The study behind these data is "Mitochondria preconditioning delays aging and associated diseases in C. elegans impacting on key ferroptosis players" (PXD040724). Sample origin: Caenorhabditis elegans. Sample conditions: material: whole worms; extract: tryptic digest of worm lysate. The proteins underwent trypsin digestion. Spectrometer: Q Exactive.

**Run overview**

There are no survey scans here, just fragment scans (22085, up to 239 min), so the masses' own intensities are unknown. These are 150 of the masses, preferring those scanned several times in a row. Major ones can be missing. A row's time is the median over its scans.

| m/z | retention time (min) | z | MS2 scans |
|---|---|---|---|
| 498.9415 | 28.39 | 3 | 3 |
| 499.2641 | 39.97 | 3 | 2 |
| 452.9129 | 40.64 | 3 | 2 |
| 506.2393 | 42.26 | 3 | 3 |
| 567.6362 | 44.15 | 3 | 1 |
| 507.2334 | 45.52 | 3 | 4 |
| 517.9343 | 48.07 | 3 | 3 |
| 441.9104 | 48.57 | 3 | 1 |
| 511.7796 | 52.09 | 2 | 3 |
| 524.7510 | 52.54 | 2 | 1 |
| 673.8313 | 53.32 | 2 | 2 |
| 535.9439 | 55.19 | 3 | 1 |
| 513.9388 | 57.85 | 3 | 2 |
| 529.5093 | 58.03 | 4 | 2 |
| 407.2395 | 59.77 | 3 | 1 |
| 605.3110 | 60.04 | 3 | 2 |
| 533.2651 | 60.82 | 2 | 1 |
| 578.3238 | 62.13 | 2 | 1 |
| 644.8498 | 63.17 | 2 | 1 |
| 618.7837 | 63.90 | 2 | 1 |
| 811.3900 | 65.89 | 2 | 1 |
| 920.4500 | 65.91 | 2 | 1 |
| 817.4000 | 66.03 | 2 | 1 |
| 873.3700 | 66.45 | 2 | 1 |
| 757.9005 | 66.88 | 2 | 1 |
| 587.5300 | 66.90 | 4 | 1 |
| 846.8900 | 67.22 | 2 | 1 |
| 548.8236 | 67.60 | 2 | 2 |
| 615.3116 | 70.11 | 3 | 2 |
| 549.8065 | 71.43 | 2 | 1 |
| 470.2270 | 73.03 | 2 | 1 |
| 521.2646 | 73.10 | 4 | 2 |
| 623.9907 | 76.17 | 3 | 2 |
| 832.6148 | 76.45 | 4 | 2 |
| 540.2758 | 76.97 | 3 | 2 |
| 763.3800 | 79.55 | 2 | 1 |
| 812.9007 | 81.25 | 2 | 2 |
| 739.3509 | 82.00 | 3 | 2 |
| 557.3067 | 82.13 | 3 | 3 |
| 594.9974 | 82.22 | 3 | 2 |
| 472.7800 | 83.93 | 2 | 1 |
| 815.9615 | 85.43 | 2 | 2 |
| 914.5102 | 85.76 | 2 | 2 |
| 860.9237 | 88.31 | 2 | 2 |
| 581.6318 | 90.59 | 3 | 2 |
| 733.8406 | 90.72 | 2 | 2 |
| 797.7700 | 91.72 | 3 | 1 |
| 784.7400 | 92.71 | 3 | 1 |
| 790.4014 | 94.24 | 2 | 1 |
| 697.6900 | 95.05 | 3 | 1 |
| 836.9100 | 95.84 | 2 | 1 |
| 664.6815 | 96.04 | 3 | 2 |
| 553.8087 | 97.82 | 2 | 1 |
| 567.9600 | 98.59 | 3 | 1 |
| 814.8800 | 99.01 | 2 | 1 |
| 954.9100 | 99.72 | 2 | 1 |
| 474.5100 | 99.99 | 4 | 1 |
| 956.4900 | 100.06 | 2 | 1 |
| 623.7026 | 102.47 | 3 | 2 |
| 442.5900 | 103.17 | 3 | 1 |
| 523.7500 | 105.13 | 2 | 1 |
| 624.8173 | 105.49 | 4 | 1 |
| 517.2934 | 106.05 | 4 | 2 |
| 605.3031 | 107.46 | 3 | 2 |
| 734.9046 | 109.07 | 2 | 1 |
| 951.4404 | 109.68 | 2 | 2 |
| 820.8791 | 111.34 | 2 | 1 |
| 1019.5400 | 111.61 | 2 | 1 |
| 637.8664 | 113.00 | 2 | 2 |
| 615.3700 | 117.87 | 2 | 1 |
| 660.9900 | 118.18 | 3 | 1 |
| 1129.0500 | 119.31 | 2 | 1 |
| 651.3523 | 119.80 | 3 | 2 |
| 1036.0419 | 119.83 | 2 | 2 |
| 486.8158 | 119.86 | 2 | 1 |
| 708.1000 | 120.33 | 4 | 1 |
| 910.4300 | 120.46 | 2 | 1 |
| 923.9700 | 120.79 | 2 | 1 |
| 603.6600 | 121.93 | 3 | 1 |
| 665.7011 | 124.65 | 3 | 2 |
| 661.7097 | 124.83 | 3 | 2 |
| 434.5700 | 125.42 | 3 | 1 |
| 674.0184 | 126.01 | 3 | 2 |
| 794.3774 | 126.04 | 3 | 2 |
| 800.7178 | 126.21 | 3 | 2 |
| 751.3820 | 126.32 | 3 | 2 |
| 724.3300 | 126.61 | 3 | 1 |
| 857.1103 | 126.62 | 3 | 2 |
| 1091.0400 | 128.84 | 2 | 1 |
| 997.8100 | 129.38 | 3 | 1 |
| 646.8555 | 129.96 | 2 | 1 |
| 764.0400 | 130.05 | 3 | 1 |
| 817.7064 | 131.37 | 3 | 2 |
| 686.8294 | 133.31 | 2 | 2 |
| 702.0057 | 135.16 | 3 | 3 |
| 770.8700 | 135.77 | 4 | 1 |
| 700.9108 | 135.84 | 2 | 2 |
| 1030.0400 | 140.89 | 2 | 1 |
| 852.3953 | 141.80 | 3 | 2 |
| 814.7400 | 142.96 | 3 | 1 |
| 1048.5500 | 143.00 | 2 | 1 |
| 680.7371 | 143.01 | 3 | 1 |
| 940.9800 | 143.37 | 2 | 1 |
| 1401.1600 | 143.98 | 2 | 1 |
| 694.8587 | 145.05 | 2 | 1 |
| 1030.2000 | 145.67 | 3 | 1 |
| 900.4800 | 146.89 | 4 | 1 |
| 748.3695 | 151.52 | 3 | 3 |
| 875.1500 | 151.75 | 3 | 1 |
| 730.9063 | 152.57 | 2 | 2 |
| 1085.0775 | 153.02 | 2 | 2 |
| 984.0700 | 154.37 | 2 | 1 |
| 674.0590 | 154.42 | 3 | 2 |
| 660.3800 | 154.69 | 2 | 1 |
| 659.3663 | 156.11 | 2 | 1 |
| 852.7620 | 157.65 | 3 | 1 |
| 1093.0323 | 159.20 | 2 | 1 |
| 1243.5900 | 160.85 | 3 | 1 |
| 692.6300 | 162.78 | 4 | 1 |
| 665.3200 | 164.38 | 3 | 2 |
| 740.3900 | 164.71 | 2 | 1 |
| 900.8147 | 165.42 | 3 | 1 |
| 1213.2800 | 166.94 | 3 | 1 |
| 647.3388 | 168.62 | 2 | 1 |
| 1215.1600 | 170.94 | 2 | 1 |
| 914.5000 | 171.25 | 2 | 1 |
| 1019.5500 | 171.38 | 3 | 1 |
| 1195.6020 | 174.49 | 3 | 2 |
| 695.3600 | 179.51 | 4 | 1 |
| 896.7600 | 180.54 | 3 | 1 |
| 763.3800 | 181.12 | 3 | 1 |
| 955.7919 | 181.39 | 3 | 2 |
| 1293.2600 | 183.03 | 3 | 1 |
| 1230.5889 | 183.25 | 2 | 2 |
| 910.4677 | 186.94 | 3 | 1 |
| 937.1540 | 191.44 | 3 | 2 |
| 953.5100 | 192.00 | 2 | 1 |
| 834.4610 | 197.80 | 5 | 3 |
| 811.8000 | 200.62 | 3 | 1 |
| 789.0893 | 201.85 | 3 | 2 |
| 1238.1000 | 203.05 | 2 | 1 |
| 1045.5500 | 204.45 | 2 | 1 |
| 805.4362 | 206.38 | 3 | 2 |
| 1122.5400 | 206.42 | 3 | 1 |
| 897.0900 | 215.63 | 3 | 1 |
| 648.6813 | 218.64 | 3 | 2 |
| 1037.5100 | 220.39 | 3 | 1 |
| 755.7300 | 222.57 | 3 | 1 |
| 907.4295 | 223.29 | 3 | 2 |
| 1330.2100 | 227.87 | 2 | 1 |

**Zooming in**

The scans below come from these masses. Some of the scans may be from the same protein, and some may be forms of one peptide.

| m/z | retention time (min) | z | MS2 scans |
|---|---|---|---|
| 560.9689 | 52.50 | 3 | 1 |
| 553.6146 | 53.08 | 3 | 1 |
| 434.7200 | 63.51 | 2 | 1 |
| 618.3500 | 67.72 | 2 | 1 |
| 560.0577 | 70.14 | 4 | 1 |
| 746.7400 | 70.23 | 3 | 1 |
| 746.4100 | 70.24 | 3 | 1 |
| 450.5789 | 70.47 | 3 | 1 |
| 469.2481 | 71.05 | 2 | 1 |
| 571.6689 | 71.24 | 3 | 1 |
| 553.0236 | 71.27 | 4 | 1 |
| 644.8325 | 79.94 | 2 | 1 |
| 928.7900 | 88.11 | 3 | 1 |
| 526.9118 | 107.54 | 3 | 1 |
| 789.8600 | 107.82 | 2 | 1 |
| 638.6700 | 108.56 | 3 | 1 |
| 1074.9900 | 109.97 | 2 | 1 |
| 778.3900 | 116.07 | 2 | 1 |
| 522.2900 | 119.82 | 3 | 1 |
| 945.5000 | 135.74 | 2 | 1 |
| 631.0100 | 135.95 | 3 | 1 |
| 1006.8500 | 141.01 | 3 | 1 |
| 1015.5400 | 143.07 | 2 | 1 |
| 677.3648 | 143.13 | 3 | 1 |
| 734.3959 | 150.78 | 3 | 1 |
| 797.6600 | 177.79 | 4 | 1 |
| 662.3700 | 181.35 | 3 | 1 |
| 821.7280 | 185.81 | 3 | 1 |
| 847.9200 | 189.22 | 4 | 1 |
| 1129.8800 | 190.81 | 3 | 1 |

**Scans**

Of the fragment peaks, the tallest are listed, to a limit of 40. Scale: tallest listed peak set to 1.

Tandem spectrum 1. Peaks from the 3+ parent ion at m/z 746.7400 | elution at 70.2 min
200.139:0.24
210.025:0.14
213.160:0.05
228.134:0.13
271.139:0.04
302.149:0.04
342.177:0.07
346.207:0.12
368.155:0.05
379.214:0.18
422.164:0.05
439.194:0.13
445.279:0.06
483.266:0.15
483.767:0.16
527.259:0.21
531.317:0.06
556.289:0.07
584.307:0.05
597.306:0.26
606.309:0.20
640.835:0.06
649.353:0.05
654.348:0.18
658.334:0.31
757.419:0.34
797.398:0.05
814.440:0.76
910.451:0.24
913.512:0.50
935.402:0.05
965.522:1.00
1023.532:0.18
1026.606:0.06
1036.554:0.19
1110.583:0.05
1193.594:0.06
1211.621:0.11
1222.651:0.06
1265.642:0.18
Fragment ions:
mz,ion
346.207,y3
445.279,y4
757.419,y7
379.214,y7++
814.440,y8
913.512,y9
1026.606,y10
1110.583,b11
1211.621,b12
606.309,b12++
200.139,y2-H2O
1193.594,b12-H2O
597.306,b12-H2O++
654.348,b13-NH3++
213.160,int(IV)
228.134,int(VQ)
Proposed sequence: ANKVGHVEGFATIVGPNTVQAK selected as M+1
Match confidence: highly likely
Alternatives: none found
Source protein: Dihydrolipoyl dehydrogenase, mitochondrial (dld-1, O17953)

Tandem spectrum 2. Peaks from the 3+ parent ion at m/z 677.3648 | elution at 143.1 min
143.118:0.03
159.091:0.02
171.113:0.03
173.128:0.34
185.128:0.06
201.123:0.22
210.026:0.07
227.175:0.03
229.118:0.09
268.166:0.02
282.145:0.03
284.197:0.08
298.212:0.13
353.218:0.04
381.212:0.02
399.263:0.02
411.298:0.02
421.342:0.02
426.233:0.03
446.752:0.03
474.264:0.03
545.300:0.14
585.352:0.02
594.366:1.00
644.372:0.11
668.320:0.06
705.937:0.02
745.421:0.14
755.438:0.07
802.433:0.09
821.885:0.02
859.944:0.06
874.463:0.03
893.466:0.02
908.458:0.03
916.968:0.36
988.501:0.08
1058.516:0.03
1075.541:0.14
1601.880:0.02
Fragment ions:
mz,ion
474.264,y4
545.300,y5
644.372,y6
745.421,y7
874.463,y8
988.501,y9
1075.541,y10
229.118,b2
1058.516,y10-NH3
282.145,b3-H2O
381.212,b4-H2O
201.123,a2
Proposed sequence: EVAVSLATALSNETVAEVAR
Match confidence: highly likely
Alternatives: none found
Source protein: Proteasomal ubiquitin receptor ADRM1 homolog (rpn-13, Q09289)

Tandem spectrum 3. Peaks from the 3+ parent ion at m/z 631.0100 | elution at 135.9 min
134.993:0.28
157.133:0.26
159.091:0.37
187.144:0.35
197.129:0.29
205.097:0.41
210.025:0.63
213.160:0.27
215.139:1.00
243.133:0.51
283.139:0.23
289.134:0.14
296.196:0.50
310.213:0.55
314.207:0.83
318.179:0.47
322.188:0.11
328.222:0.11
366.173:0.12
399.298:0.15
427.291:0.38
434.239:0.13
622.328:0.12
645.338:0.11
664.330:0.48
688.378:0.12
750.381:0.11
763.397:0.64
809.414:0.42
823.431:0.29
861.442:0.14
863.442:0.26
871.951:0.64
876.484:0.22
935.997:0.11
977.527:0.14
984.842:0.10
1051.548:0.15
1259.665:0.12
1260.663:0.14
Fragment ions:
mz,ion
434.239,y3
664.330,y5
763.397,y6
876.484,y7
977.527,y8
1259.665,y11
159.091,W immonium
1260.663,y11 M+1
Proposed sequence: FSSPVLPGQTLVTETWK selected as M+1
Match confidence: highly likely
Alternatives: none found
Source protein: MaoC-like domain-containing protein (maoc-1, Q19058)

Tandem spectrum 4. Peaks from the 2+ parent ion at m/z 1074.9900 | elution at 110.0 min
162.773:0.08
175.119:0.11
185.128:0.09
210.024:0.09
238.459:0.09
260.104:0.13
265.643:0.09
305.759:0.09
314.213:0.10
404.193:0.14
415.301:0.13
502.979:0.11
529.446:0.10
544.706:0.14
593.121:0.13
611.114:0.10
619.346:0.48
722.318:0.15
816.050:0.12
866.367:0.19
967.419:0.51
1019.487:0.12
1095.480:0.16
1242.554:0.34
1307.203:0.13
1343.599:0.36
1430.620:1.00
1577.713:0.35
Fragment ions:
mz,ion
175.119,y1
404.193,y4
722.318,y7
866.367,y9
967.419,y10
1095.480,y11
1242.554,y12
1343.599,y13
1430.620,y14
1577.713,y15
185.128,b2
260.104,int(MQ)
Proposed sequence: IAMQQFSTFQTGSGNFGGDR
Match confidence: almost certain
Alternatives: none found
Source protein: MaoC-like domain-containing protein (maoc-1, Q19058)

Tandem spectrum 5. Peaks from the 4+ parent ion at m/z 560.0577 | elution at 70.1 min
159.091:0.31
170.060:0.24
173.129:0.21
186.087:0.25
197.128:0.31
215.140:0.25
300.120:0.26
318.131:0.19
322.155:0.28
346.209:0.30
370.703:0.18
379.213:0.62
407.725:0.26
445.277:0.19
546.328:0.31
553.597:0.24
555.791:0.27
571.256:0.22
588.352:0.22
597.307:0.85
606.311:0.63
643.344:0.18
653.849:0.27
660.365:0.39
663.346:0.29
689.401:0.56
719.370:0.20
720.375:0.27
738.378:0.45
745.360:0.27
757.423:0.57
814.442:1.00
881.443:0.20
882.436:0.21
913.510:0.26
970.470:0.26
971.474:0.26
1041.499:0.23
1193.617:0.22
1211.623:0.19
Fragment ions:
mz,ion
346.209,y3
445.277,y4
546.328,y5
660.365,y6
757.423,y7
379.213,y7++
814.442,y8
407.725,y8++
913.510,y9
186.087,b2
555.791,b11++
1211.623,b12
606.311,b12++
643.344,y6-NH3
370.703,y7-NH3++
1193.617,b12-H2O
597.307,b12-H2O++
653.849,b13-H2O++
197.128,int(TI-H2O)
215.140,int(TI)
Proposed sequence: ANKVGHVEGFATIVGPNTVQAK
Match confidence: highly likely
Alternatives: none found
Source protein: Dihydrolipoyl dehydrogenase, mitochondrial (dld-1, O17953)

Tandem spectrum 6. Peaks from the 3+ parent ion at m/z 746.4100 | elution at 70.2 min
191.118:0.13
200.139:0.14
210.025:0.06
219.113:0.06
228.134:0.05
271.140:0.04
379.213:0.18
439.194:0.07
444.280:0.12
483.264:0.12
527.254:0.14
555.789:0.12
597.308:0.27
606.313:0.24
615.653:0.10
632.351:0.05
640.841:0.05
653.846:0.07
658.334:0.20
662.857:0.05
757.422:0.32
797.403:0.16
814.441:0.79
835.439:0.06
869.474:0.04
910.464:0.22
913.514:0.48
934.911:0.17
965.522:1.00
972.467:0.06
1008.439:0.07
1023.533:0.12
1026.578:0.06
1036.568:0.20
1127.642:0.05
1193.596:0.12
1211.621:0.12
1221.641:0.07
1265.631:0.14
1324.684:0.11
The same neutral mass as scan 5, in a different charge state and at about the same time. Recurring here: that scan's b11++, b12, b12++, y7, y7++, y8 and y9.
Fragment ions:
mz,ion
757.422,y7
379.213,y7++
814.441,y8
913.514,y9
1026.578,y10
1127.642,y11
835.439,b8
555.789,b11++
1211.621,b12
606.313,b12++
1324.684,b13
662.857,b13++
200.139,y2-H2O
797.403,y8-NH3
1193.596,b12-H2O
597.308,b12-H2O++
653.846,b13-H2O++
191.118,int(FA-CO)
219.113,int(FA)
228.134,int(VQ)
Proposed sequence: ANKVGHVEGFATIVGPNTVQAK
Match confidence: highly likely
Alternatives: none found
Source protein: Dihydrolipoyl dehydrogenase, mitochondrial (dld-1, O17953)

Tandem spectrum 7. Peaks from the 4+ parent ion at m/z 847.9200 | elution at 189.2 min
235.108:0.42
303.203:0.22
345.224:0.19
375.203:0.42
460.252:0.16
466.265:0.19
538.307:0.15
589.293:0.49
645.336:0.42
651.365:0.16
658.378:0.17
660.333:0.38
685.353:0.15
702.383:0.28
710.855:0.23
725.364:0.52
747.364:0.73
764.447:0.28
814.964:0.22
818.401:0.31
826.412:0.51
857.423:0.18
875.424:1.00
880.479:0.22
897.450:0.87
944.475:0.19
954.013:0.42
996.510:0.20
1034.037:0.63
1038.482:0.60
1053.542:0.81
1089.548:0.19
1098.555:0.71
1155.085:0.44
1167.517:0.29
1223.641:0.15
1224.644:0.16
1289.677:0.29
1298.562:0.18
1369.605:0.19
Fragment ions:
mz,ion
345.224,y3
460.252,y4
589.293,y5
660.333,y6
747.364,y7
818.401,y8
875.424,y9
1038.482,y10
1167.517,y11
1298.562,y12
1369.605,y13
651.365,b6
764.447,b7
1289.677,b13
645.336,b13++
710.855,b14++
857.423,y9-H2O
944.475,b19-H2O++
Proposed sequence: MLGVHIIGPNAGEMIAEATLAMEYGASAEDVAR selected as M+1
Match confidence: highly likely
Alternatives: none found
Source protein: Dihydrolipoyl dehydrogenase, mitochondrial (dld-1, O17953)

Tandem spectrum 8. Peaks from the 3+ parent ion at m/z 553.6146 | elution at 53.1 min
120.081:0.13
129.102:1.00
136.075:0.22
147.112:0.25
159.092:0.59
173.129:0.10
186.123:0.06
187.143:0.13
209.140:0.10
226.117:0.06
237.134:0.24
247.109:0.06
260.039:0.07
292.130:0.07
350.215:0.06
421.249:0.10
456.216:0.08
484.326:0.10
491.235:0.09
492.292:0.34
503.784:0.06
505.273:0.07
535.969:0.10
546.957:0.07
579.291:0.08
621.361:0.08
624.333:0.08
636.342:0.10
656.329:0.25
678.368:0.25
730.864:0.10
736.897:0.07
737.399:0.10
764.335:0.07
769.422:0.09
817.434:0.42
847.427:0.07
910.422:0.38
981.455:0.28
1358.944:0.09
Fragment ions:
mz,ion
147.112,y1
624.333,y5
910.422,y8
981.455,y9
491.235,y9++
237.134,b2
350.215,b3
421.249,b4
492.292,b5
678.368,b6
129.102,y1-H2O
209.140,a2
120.081,F immonium
159.092,W immonium
Proposed sequence: HVIAAWAGNDSDKFK
Match confidence: almost certain
Alternatives: none found
Source protein: MaoC-like domain-containing protein (maoc-1, Q19058)

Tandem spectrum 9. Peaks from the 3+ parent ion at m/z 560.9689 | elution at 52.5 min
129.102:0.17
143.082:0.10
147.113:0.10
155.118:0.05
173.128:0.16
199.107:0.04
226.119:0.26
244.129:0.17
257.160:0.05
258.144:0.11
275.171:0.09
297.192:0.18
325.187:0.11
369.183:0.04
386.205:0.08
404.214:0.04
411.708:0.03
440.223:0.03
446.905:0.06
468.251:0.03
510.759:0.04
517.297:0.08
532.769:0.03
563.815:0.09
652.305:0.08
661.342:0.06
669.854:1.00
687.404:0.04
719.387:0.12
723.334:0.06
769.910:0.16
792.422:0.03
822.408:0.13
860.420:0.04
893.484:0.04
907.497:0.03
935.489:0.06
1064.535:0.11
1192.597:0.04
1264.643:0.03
Fragment ions:
mz,ion
147.113,y1
275.171,y2
404.214,y3
517.297,y4
687.404,y6
563.815,y10++
669.854,y12++
719.387,y13++
769.910,y14++
143.082,b2
244.129,b3
129.102,y1-H2O
257.160,y2-H2O
258.144,y2-NH3
386.205,y3-H2O
661.342,y12-NH3++
226.119,b3-H2O
325.187,b4-H2O
440.223,int(PDRA)
652.305,int(PDRAPD)
Proposed sequence: AATVPDRAPDAVIEQK
Match confidence: almost certain
Alternatives: none found
Source protein: MaoC-like domain-containing protein (maoc-1, Q19058)

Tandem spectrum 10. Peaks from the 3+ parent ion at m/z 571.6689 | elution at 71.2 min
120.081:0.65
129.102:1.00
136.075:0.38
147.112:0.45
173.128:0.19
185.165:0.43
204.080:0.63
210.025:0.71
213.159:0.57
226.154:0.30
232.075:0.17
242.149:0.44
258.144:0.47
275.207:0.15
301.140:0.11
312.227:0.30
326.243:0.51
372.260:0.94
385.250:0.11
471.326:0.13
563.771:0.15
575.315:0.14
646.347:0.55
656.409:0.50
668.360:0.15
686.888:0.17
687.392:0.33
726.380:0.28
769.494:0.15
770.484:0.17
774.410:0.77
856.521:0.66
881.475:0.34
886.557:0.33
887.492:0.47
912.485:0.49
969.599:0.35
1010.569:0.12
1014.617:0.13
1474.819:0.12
Fragment ions:
mz,ion
147.112,y1
275.207,y2
372.260,y3
471.326,y4
656.409,y6
769.494,y7
385.250,y7++
856.521,y8
969.599,y9
686.888,y14++
242.149,b2
129.102,y1-H2O
726.380,b8-H2O
258.144,int(SLG)
Proposed sequence: QIVSSTGALSLGQVPKK
Match confidence: almost certain
Alternatives: none found
Source protein: Dihydrolipoyl dehydrogenase, mitochondrial (dld-1, O17953)

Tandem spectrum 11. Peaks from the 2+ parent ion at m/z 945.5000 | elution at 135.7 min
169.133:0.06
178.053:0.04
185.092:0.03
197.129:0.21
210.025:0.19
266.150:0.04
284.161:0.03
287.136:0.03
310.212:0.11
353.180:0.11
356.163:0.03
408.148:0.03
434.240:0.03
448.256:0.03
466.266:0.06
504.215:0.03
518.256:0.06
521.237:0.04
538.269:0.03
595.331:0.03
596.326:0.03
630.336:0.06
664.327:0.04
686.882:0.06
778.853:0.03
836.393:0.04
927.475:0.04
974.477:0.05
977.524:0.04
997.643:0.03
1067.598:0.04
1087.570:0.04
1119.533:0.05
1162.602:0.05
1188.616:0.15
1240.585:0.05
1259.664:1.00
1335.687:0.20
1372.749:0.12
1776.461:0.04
Fragment ions:
mz,ion
434.240,y3
664.327,y5
977.524,y8
1162.602,y10
1259.664,y11
630.336,y11++
1372.749,y12
686.882,y12++
518.256,b5
1087.570,y9-H2O
169.133,int(PV-CO)
185.092,int(SP)
197.129,int(PV)
266.150,int(SPV-H2O)
284.161,int(SPV)
287.136,int(GQT)
310.212,int(PVL)
Proposed sequence: FSSPVLPGQTLVTETWK
Match confidence: highly likely
Alternatives: none found
Source protein: MaoC-like domain-containing protein (maoc-1, Q19058)

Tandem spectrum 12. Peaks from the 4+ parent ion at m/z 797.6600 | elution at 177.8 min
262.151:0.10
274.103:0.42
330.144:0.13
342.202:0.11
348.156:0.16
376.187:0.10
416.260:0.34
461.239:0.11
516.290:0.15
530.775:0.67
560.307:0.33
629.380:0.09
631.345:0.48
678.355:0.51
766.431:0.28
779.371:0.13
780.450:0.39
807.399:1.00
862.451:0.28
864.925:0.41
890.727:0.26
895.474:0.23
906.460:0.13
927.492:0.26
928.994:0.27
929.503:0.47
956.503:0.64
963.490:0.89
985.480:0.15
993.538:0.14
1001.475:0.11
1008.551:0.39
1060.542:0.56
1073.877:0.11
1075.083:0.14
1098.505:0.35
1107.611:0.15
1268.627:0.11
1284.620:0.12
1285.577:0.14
Fragment ions:
mz,ion
416.260,y3
678.355,y5
807.399,y6
906.460,y7
963.490,y8
1060.542,y9
530.775,y9++
560.307,b5
330.144,int(PSY-H2O)
348.156,int(PSY)
376.187,int(VEF)
461.239,int(LPSY)
631.345,int(PSYIVA)
Proposed sequence: VLPSYIVAPGFQAHTLMDWPGVEFDLQR selected as M+1
Match confidence: highly likely
Alternatives: none found
Source protein: MaoC-like domain-containing protein (maoc-1, Q19058)

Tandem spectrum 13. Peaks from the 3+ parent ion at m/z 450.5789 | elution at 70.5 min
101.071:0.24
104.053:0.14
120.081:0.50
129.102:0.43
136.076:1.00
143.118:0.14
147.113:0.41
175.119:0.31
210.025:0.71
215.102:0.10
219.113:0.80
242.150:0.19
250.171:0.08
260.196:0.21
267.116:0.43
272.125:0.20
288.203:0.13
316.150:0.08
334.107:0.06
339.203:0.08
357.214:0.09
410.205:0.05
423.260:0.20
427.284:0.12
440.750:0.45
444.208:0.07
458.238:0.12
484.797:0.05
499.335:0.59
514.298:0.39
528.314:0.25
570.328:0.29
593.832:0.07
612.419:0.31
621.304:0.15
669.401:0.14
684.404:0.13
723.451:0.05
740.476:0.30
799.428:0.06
Fragment ions:
mz,ion
175.119,y1
499.335,y4
250.171,y4++
612.419,y5
740.476,y6
427.284,y7++
484.797,y8++
528.314,y9++
593.832,y10++
723.451,y6-NH3
267.116,a2
316.150,int(SDI)
334.107,int(MSD)
339.203,int(QLP)
444.208,int(SDIQ)
101.071,Q immonium
104.053,M immonium
136.076,Y immonium
Proposed sequence: YMSDIQLPVKR
Match confidence: almost certain
Alternatives: none found
Source protein: Probable phosphomannomutase (F52B11.2, Q9XUE6)

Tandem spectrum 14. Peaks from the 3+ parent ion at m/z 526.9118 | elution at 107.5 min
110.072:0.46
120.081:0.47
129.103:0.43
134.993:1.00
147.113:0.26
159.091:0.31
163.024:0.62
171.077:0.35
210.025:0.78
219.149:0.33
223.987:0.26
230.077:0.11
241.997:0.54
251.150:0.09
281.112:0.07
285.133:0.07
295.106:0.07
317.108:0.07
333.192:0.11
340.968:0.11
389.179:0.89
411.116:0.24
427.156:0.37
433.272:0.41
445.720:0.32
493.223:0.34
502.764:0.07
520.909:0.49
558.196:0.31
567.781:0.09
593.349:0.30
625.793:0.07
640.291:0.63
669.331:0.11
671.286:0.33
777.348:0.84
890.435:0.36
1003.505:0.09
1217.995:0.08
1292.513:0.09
Fragment ions:
mz,ion
147.113,y1
333.192,y2
493.223,y3
640.291,y4
777.348,y5
389.179,y5++
890.435,y6
445.720,y6++
567.781,y8++
129.103,y1-H2O
427.156,b4-H2O
558.196,b5-H2O
671.286,b6-H2O
520.909,prec-H2O+++
230.077,int(ND)
251.150,int(IH)
285.133,int(HF)
317.108,int(SND)
110.072,H immonium
120.081,F immonium
159.091,W immonium
Proposed sequence: QSNDMLIHFC[Carbamidomethyl]WK
Match confidence: almost certain
Alternatives: none found
Source protein: Proteasomal ubiquitin receptor ADRM1 homolog (rpn-13, Q09289)

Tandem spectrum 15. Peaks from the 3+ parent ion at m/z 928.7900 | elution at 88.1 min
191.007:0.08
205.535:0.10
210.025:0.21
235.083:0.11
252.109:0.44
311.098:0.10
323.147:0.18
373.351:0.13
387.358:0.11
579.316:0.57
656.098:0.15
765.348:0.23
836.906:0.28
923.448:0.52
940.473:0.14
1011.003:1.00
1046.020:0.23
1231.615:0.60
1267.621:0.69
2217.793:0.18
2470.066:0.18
Fragment ions:
mz,ion
579.316,y10++
836.906,y15++
1046.020,y19++
1231.615,y22++
252.109,b2
323.147,b3
765.348,b7
235.083,b2-NH3
Proposed sequence: NHAEELAPHLPTSDDPARELSETVR
Match confidence: highly likely
Alternatives: none found
Source protein: Proteasomal ubiquitin receptor ADRM1 homolog (rpn-13, Q09289)

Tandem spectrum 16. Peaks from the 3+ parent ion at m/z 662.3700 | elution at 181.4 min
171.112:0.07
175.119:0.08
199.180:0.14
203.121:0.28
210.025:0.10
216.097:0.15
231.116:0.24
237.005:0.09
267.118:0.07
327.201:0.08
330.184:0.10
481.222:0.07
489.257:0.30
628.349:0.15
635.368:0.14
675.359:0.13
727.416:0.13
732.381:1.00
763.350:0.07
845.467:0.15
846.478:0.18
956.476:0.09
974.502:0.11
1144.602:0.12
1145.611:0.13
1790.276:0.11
Fragment ions:
mz,ion
175.119,y1
489.257,y3
675.359,y5
732.381,y6
845.467,y7
974.502,y8
1144.602,y10
231.116,b2
330.184,b3
628.349,b7
727.416,b8
203.121,a2
171.112,int(IG)
327.201,int(GVIG)
1145.611,y10 M+1
Proposed sequence: MVVIGAGVIGLELGSVWQR selected as M+1
Match confidence: almost certain
Alternatives: none found
Source protein: Dihydrolipoyl dehydrogenase, mitochondrial (dld-1, O17953)

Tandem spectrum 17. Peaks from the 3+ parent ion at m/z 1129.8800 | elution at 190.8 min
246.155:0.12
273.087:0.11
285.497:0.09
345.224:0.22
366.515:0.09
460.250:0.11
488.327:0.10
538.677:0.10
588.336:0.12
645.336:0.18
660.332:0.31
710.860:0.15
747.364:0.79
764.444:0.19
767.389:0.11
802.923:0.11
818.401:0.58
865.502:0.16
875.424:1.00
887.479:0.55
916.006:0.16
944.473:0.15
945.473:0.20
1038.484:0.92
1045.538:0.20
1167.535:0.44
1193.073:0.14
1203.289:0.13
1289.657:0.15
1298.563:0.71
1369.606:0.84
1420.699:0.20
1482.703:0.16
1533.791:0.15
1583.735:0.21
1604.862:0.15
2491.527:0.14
Fragment ions:
mz,ion
246.155,y2
345.224,y3
460.250,y4
660.332,y6
747.364,y7
818.401,y8
875.424,y9
1038.484,y10
1167.535,y11
1298.563,y12
1369.606,y13
1482.703,y14
1583.735,y15
764.444,b7
1289.657,b13
645.336,b13++
1420.699,b14
710.860,b14++
1533.791,b15
767.389,b15++
802.923,b16++
1045.538,b21++
944.473,b19-H2O++
Proposed sequence: MLGVHIIGPNAGEMIAEATLAMEYGASAEDVAR
Match confidence: almost certain
Alternatives: none found
Source protein: Dihydrolipoyl dehydrogenase, mitochondrial (dld-1, O17953)

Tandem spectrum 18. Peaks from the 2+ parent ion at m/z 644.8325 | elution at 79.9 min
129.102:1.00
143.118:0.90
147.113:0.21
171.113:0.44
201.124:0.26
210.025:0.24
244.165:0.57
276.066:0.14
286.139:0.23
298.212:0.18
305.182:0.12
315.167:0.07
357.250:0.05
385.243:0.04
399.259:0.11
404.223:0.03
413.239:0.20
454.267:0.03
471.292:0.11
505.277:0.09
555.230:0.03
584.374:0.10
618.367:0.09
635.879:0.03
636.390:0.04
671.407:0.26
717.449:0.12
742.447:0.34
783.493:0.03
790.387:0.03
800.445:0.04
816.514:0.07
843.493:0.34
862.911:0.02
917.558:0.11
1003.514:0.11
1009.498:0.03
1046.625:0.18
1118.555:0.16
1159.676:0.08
Fragment ions:
mz,ion
147.113,y1
244.165,y2
357.250,y3
471.292,y4
584.374,y5
671.407,y6
742.447,y7
843.493,y8
1003.514,y9
1118.555,y10
171.113,b2
286.139,b3
129.102,y1-H2O
454.267,y4-NH3
143.118,a2
201.124,int(SL)
276.066,int(DC[Carbamidomethyl])
315.167,int(SLN)
Proposed sequence: GIDC[Carbamidomethyl]TASLNLPK
Match confidence: almost certain
Alternatives: none found
Source protein: Dihydrolipoyl dehydrogenase, mitochondrial (dld-1, O17953)
Probably co-isolated: KIETVVLSITGK, 2+, precursor 644.40. Ions: y3 305.182, y7 717.449, b7 783.493, y8 816.514

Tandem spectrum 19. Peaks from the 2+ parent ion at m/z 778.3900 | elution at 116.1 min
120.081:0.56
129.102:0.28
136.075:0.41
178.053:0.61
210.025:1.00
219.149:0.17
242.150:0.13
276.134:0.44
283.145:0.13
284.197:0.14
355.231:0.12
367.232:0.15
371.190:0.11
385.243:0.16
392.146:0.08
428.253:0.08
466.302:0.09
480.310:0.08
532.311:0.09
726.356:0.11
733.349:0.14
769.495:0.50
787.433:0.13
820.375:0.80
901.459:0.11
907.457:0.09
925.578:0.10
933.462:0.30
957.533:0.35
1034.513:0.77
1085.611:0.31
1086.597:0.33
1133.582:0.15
Fragment ions:
mz,ion
733.349,y7
820.375,y8
933.462,y9
1034.513,y10
1133.582,y11
276.134,b3
120.081,F immonium
Proposed sequence: GFAFVTLSSAEAAER
Match confidence: highly likely
Alternatives: none found
Source protein: Tar DNA-binding protein homolog 1 (tdp-1, D0VWM8)

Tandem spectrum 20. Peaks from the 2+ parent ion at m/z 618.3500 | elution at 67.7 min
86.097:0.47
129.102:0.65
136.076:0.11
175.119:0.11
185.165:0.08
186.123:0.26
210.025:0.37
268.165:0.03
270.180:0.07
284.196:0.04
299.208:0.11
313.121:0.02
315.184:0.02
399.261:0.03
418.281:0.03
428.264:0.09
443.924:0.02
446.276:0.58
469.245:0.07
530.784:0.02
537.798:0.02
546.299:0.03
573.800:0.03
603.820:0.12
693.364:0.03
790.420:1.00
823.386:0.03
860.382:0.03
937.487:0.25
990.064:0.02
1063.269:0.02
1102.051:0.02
Fragment ions:
mz,ion
175.119,y1
546.299,y5
693.364,y6
790.420,y7
937.487,y8
469.245,y8++
299.208,b3
446.276,b4
428.264,b4-H2O
418.281,a4
186.123,int(GK)
86.097,L/I immonium
Proposed sequence: IGKFPFVANSR
Match confidence: almost certain
Alternatives: none found
Source protein: Dihydrolipoyl dehydrogenase, mitochondrial (dld-1, O17953)

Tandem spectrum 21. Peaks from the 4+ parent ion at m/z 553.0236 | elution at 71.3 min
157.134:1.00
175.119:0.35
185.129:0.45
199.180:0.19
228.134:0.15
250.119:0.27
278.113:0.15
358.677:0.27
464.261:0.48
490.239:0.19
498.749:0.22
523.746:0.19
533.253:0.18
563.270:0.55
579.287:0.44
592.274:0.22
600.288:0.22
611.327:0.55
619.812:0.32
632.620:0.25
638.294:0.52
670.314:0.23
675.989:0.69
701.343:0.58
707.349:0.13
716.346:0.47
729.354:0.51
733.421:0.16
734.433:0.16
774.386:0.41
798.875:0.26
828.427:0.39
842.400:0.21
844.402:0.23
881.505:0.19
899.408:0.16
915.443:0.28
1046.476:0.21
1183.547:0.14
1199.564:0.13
Fragment ions:
mz,ion
175.119,y1
464.261,y4
579.287,y5
716.346,y6
358.677,y6++
844.402,y7
915.443,y8
1046.476,y9
523.746,y9++
1183.547,y10
592.274,y10++
798.875,y13++
842.400,y14++
899.408,y15++
185.129,b2
157.134,a2
228.134,int(LN)
Proposed sequence: ALLNNSHYLHMAQHDFAAR
Match confidence: almost certain
Alternatives: none found
Source protein: Dihydrolipoyl dehydrogenase, mitochondrial (dld-1, O17953)

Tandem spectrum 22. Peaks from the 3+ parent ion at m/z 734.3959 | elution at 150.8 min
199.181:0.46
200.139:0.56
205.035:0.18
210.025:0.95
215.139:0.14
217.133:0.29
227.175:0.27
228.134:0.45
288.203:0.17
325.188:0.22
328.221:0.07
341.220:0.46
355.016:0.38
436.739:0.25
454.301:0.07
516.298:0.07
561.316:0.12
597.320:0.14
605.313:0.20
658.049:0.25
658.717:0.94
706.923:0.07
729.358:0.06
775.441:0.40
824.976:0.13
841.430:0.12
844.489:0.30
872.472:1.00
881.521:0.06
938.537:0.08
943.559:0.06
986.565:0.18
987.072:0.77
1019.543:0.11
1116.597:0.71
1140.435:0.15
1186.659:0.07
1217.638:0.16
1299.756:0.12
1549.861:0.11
Fragment ions:
mz,ion
605.313,y5
872.472,y8
436.739,y8++
1019.543,y9
1116.597,y10
1217.638,y11
228.134,b2
341.220,b3
454.301,b4
200.139,a2
328.221,int(ITI)
597.320,int(PGITID)
Proposed sequence: NILIASGSEVTPFPGITIDEK
Match confidence: highly likely
Alternatives: none found
Source protein: Dihydrolipoyl dehydrogenase, mitochondrial (dld-1, O17953)

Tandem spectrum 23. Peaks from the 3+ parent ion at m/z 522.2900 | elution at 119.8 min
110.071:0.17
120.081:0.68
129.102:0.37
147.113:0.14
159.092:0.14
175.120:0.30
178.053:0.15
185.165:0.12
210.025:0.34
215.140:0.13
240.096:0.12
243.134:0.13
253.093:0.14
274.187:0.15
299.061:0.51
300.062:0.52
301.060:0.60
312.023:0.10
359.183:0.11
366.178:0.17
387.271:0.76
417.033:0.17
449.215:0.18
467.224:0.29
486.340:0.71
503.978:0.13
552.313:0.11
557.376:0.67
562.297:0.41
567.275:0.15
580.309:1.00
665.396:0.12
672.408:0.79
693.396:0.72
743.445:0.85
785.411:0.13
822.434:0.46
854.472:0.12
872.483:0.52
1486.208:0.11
Fragment ions:
mz,ion
175.120,y1
274.187,y2
387.271,y3
486.340,y4
557.376,y5
672.408,y6
743.445,y7
872.483,y8
253.093,b2
366.178,b3
467.224,b4
580.309,b5
693.396,b6
822.434,b7
854.472,y8-H2O
449.215,b4-H2O
562.297,b5-H2O
552.313,a5
665.396,a6
215.140,int(LT)
243.134,int(LE)
110.071,H immonium
Proposed sequence: HDLTLLEADAVLVR
Match confidence: highly likely
Alternatives: none found
Source protein: Mitochondrial Ribosomal Protein, Small (mrps-28, Q9XWP0)

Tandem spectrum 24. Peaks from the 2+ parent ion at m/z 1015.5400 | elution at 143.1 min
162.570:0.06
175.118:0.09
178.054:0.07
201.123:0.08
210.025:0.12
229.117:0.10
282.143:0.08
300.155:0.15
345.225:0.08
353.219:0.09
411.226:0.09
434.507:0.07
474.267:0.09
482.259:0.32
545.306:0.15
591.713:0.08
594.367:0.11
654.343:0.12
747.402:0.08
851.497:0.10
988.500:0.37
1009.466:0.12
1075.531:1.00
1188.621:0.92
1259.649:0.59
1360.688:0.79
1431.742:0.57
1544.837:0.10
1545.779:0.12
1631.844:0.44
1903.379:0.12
Same neutral mass as scan 2, in a different charge state and at about the same time. Shared peaks include scan 2's b2, y4, y5, y9 and y10.
Fragment ions:
mz,ion
175.118,y1
345.225,y3
474.267,y4
545.306,y5
988.500,y9
1075.531,y10
1188.621,y11
1259.649,y12
1360.688,y13
1431.742,y14
1544.837,y15
1631.844,y16
229.117,b2
300.155,b3
282.143,b3-H2O
201.123,a2
Proposed sequence: EVAVSLATALSNETVAEVAR
Match confidence: almost certain
Alternatives: none found
Source protein: Proteasomal ubiquitin receptor ADRM1 homolog (rpn-13, Q09289)

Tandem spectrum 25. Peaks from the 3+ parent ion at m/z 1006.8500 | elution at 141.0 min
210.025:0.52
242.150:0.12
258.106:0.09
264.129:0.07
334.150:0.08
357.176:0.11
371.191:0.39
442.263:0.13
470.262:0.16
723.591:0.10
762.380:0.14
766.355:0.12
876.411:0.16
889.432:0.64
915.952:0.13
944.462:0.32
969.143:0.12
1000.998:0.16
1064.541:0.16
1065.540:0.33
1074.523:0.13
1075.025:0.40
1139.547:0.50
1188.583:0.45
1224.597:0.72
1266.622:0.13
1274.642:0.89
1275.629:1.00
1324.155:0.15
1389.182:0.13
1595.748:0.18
Fragment ions:
mz,ion
1064.541,y9
915.952,y17++
944.462,y18++
1000.998,y19++
1074.523,y20++
1188.583,y22++
1274.642,y24++
1324.155,y25++
242.150,b3
371.191,b4
470.262,b5
762.380,y6-NH3
1275.629,y11-NH3
1065.540,y20-H2O++
442.263,a5
258.106,int(GAE)
357.176,int(GAEV)
1075.025,y20++ M+1
Proposed sequence: LGAEVTAVEFLGHVGGMGIDGEVSKNFQR selected as M+1
Match confidence: highly likely
Alternatives: none found
Source protein: Dihydrolipoyl dehydrogenase, mitochondrial (dld-1, O17953)

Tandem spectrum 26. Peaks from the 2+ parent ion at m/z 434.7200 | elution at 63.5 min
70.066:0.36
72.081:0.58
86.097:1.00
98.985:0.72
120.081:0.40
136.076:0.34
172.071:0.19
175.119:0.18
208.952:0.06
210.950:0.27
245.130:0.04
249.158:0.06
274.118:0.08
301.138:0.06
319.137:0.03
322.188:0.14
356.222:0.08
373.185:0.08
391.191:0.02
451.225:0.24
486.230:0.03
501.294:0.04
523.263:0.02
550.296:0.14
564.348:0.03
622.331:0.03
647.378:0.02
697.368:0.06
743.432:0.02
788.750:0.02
Fragment ions:
mz,ion
175.119,y1
322.188,y2
451.225,y3
550.296,y4
697.368,y5
172.071,b2
319.137,b3
72.081,V immonium
120.081,F immonium
Proposed sequence: GNFVEFR
Match confidence: almost certain
Alternatives: none found
Source protein: Probable phosphomannomutase (F52B11.2, Q9XUE6)

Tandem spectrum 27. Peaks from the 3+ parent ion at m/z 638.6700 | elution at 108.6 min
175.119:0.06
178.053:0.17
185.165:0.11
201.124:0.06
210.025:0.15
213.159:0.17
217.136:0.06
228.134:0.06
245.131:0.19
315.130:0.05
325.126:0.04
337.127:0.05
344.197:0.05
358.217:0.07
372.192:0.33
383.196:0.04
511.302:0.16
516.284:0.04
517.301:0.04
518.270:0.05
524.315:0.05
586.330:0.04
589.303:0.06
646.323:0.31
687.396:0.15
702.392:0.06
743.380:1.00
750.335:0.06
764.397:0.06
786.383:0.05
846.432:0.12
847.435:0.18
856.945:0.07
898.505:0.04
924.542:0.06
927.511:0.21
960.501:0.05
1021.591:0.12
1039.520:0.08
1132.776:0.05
Fragment ions: none made
Proposed sequence: not identified

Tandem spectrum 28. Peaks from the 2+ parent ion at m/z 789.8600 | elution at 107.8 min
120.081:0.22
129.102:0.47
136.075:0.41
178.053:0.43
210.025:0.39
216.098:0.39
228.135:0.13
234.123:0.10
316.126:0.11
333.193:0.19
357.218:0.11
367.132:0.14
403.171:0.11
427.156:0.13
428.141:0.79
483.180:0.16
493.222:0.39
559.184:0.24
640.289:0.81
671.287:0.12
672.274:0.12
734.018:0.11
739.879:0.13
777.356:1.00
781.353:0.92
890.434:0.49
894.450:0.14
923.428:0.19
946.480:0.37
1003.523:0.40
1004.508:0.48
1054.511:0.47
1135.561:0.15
The same neutral mass as scan 14, in a different charge state and at about the same time. Recurring here: that scan's y2, y3, y4, y5 and y6.
Fragment ions:
mz,ion
333.193,y2
493.222,y3
640.289,y4
777.356,y5
890.434,y6
1003.523,y7
216.098,b2
129.102,y1-H2O
427.156,b4-H2O
428.141,b4-NH3
559.184,b5-NH3
671.287,b6-H2O
672.274,b6-NH3
781.353,prec-NH3++
120.081,F immonium
Proposed sequence: QSNDMLIHFC[Carbamidomethyl]WK
Match confidence: almost certain
Alternatives: none found
Source protein: Proteasomal ubiquitin receptor ADRM1 homolog (rpn-13, Q09289)

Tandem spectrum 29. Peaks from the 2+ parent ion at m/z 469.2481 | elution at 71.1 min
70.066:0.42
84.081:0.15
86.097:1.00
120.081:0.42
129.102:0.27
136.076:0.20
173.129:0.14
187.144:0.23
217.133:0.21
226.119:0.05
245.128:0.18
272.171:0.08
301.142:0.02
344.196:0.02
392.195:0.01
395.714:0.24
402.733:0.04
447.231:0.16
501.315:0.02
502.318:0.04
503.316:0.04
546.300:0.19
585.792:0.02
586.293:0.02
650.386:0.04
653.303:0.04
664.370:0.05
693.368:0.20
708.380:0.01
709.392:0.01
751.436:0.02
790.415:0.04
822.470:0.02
Relative to scan 20, this peptide measures about 298.20 Da lighter. The peaks in common include scan 20's y5, y6 and y7.
Fragment ions:
mz,ion
447.231,y4
546.300,y5
693.368,y6
790.415,y7
395.714,y7++
245.128,b2
392.195,b3
217.133,a2
344.196,int(PFV)
70.066,P immonium
120.081,F immonium
Proposed sequence: FPFVANSR
Match confidence: almost certain
Alternatives: none found
Source protein: Dihydrolipoyl dehydrogenase, mitochondrial (dld-1, O17953)

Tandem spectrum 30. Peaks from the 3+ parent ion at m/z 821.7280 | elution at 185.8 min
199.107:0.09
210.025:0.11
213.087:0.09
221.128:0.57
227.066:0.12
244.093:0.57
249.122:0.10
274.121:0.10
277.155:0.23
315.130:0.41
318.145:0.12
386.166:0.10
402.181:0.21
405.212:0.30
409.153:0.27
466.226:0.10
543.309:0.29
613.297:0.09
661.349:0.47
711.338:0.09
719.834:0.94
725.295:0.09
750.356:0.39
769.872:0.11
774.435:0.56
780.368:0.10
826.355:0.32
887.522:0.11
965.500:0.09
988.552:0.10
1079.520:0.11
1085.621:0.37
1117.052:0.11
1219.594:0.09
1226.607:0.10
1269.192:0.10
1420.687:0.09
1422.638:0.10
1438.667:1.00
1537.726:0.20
Fragment ions:
mz,ion
466.226,y4
613.297,y5
750.356,y6
1079.520,y9
1438.667,y12
719.834,y12++
1537.726,y13
249.122,b2
409.153,b3
1219.594,b10-H2O
221.128,a2
213.087,int(PD)
274.121,int(C[Carbamidomethyl]L)
277.155,int(YL)
402.181,int(C[Carbamidomethyl]LQ)
405.212,int(LQY)
Proposed sequence: TFC[Carbamidomethyl]LQYLVPDFDTIHFFGDK
Match confidence: highly likely
Alternatives: none found
Source protein: Probable phosphomannomutase (F52B11.2, Q9XUE6)

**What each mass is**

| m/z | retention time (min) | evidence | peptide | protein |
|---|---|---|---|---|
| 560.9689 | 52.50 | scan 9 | AATVPDRAPDAVIEQK | maoc-1 |
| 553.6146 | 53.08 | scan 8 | HVIAAWAGNDSDKFK | maoc-1 |
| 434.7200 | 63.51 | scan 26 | GNFVEFR | F52B11.2 |
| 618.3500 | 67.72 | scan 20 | IGKFPFVANSR | dld-1 |
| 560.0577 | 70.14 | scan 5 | ANKVGHVEGFATIVGPNTVQAK | dld-1 |
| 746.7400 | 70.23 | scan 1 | ANKVGHVEGFATIVGPNTVQAK selected as M+1 | dld-1 |
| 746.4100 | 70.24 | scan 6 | ANKVGHVEGFATIVGPNTVQAK | dld-1 |
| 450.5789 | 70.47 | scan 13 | YMSDIQLPVKR | F52B11.2 |
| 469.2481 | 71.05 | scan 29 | FPFVANSR | dld-1 |
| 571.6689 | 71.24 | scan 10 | QIVSSTGALSLGQVPKK | dld-1 |
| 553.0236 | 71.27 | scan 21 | ALLNNSHYLHMAQHDFAAR | dld-1 |
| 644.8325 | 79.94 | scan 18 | GIDC[Carbamidomethyl]TASLNLPK | dld-1 |
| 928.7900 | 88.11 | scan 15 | NHAEELAPHLPTSDDPARELSETVR | rpn-13 |
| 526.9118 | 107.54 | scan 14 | QSNDMLIHFC[Carbamidomethyl]WK | rpn-13 |
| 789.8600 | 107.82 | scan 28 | QSNDMLIHFC[Carbamidomethyl]WK | rpn-13 |
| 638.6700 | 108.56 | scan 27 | unknown | - |
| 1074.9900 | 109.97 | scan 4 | IAMQQFSTFQTGSGNFGGDR | maoc-1 |
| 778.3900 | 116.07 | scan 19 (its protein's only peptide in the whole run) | GFAFVTLSSAEAAER | tdp-1 (rests on one peptide) |
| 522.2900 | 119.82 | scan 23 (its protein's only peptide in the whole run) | HDLTLLEADAVLVR | mrps-28 (rests on one peptide) |
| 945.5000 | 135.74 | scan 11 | FSSPVLPGQTLVTETWK | maoc-1 |
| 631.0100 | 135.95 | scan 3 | FSSPVLPGQTLVTETWK selected as M+1 | maoc-1 |
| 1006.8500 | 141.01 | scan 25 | LGAEVTAVEFLGHVGGMGIDGEVSKNFQR selected as M+1 | dld-1 |
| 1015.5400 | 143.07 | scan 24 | EVAVSLATALSNETVAEVAR | rpn-13 |
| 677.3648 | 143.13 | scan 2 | EVAVSLATALSNETVAEVAR | rpn-13 |
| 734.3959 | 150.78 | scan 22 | NILIASGSEVTPFPGITIDEK | dld-1 |
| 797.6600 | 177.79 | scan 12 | VLPSYIVAPGFQAHTLMDWPGVEFDLQR selected as M+1 | maoc-1 |
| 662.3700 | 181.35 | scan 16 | MVVIGAGVIGLELGSVWQR selected as M+1 | dld-1 |
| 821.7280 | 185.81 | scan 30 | TFC[Carbamidomethyl]LQYLVPDFDTIHFFGDK | F52B11.2 |
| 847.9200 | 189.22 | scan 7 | MLGVHIIGPNAGEMIAEATLAMEYGASAEDVAR selected as M+1 | dld-1 |
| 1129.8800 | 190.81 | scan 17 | MLGVHIIGPNAGEMIAEATLAMEYGASAEDVAR | dld-1 |

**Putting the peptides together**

- Scans 1, 5, 6, 7, 10, 16, 17, 18, 20, 21, 22, 25 and 29: 10 peptides of Dihydrolipoyl dehydrogenase, mitochondrial (dld-1, O17953). These scans cover residues 78-108, 130-151, 164-249, 403-413 and 435-467 of its 495 residues.
- Scans 2, 14, 15, 24 and 28: 3 peptides of Proteasomal ubiquitin receptor ADRM1 homolog (rpn-13, Q09289). These scans cover residues 52-63 and 243-287 of its 374 residues.
- Scans 3, 4, 8, 9, 11 and 12: 5 peptides of MaoC-like domain-containing protein (maoc-1, Q19058). These scans cover residues 50-77, 129-148, 156-171, 219-233 and 239-255 of its 298 residues.
- Scans 13, 26 and 30: 3 peptides of Probable phosphomannomutase (F52B11.2, Q9XUE6). These scans cover residues 112-129 and 196-215 of its 254 residues.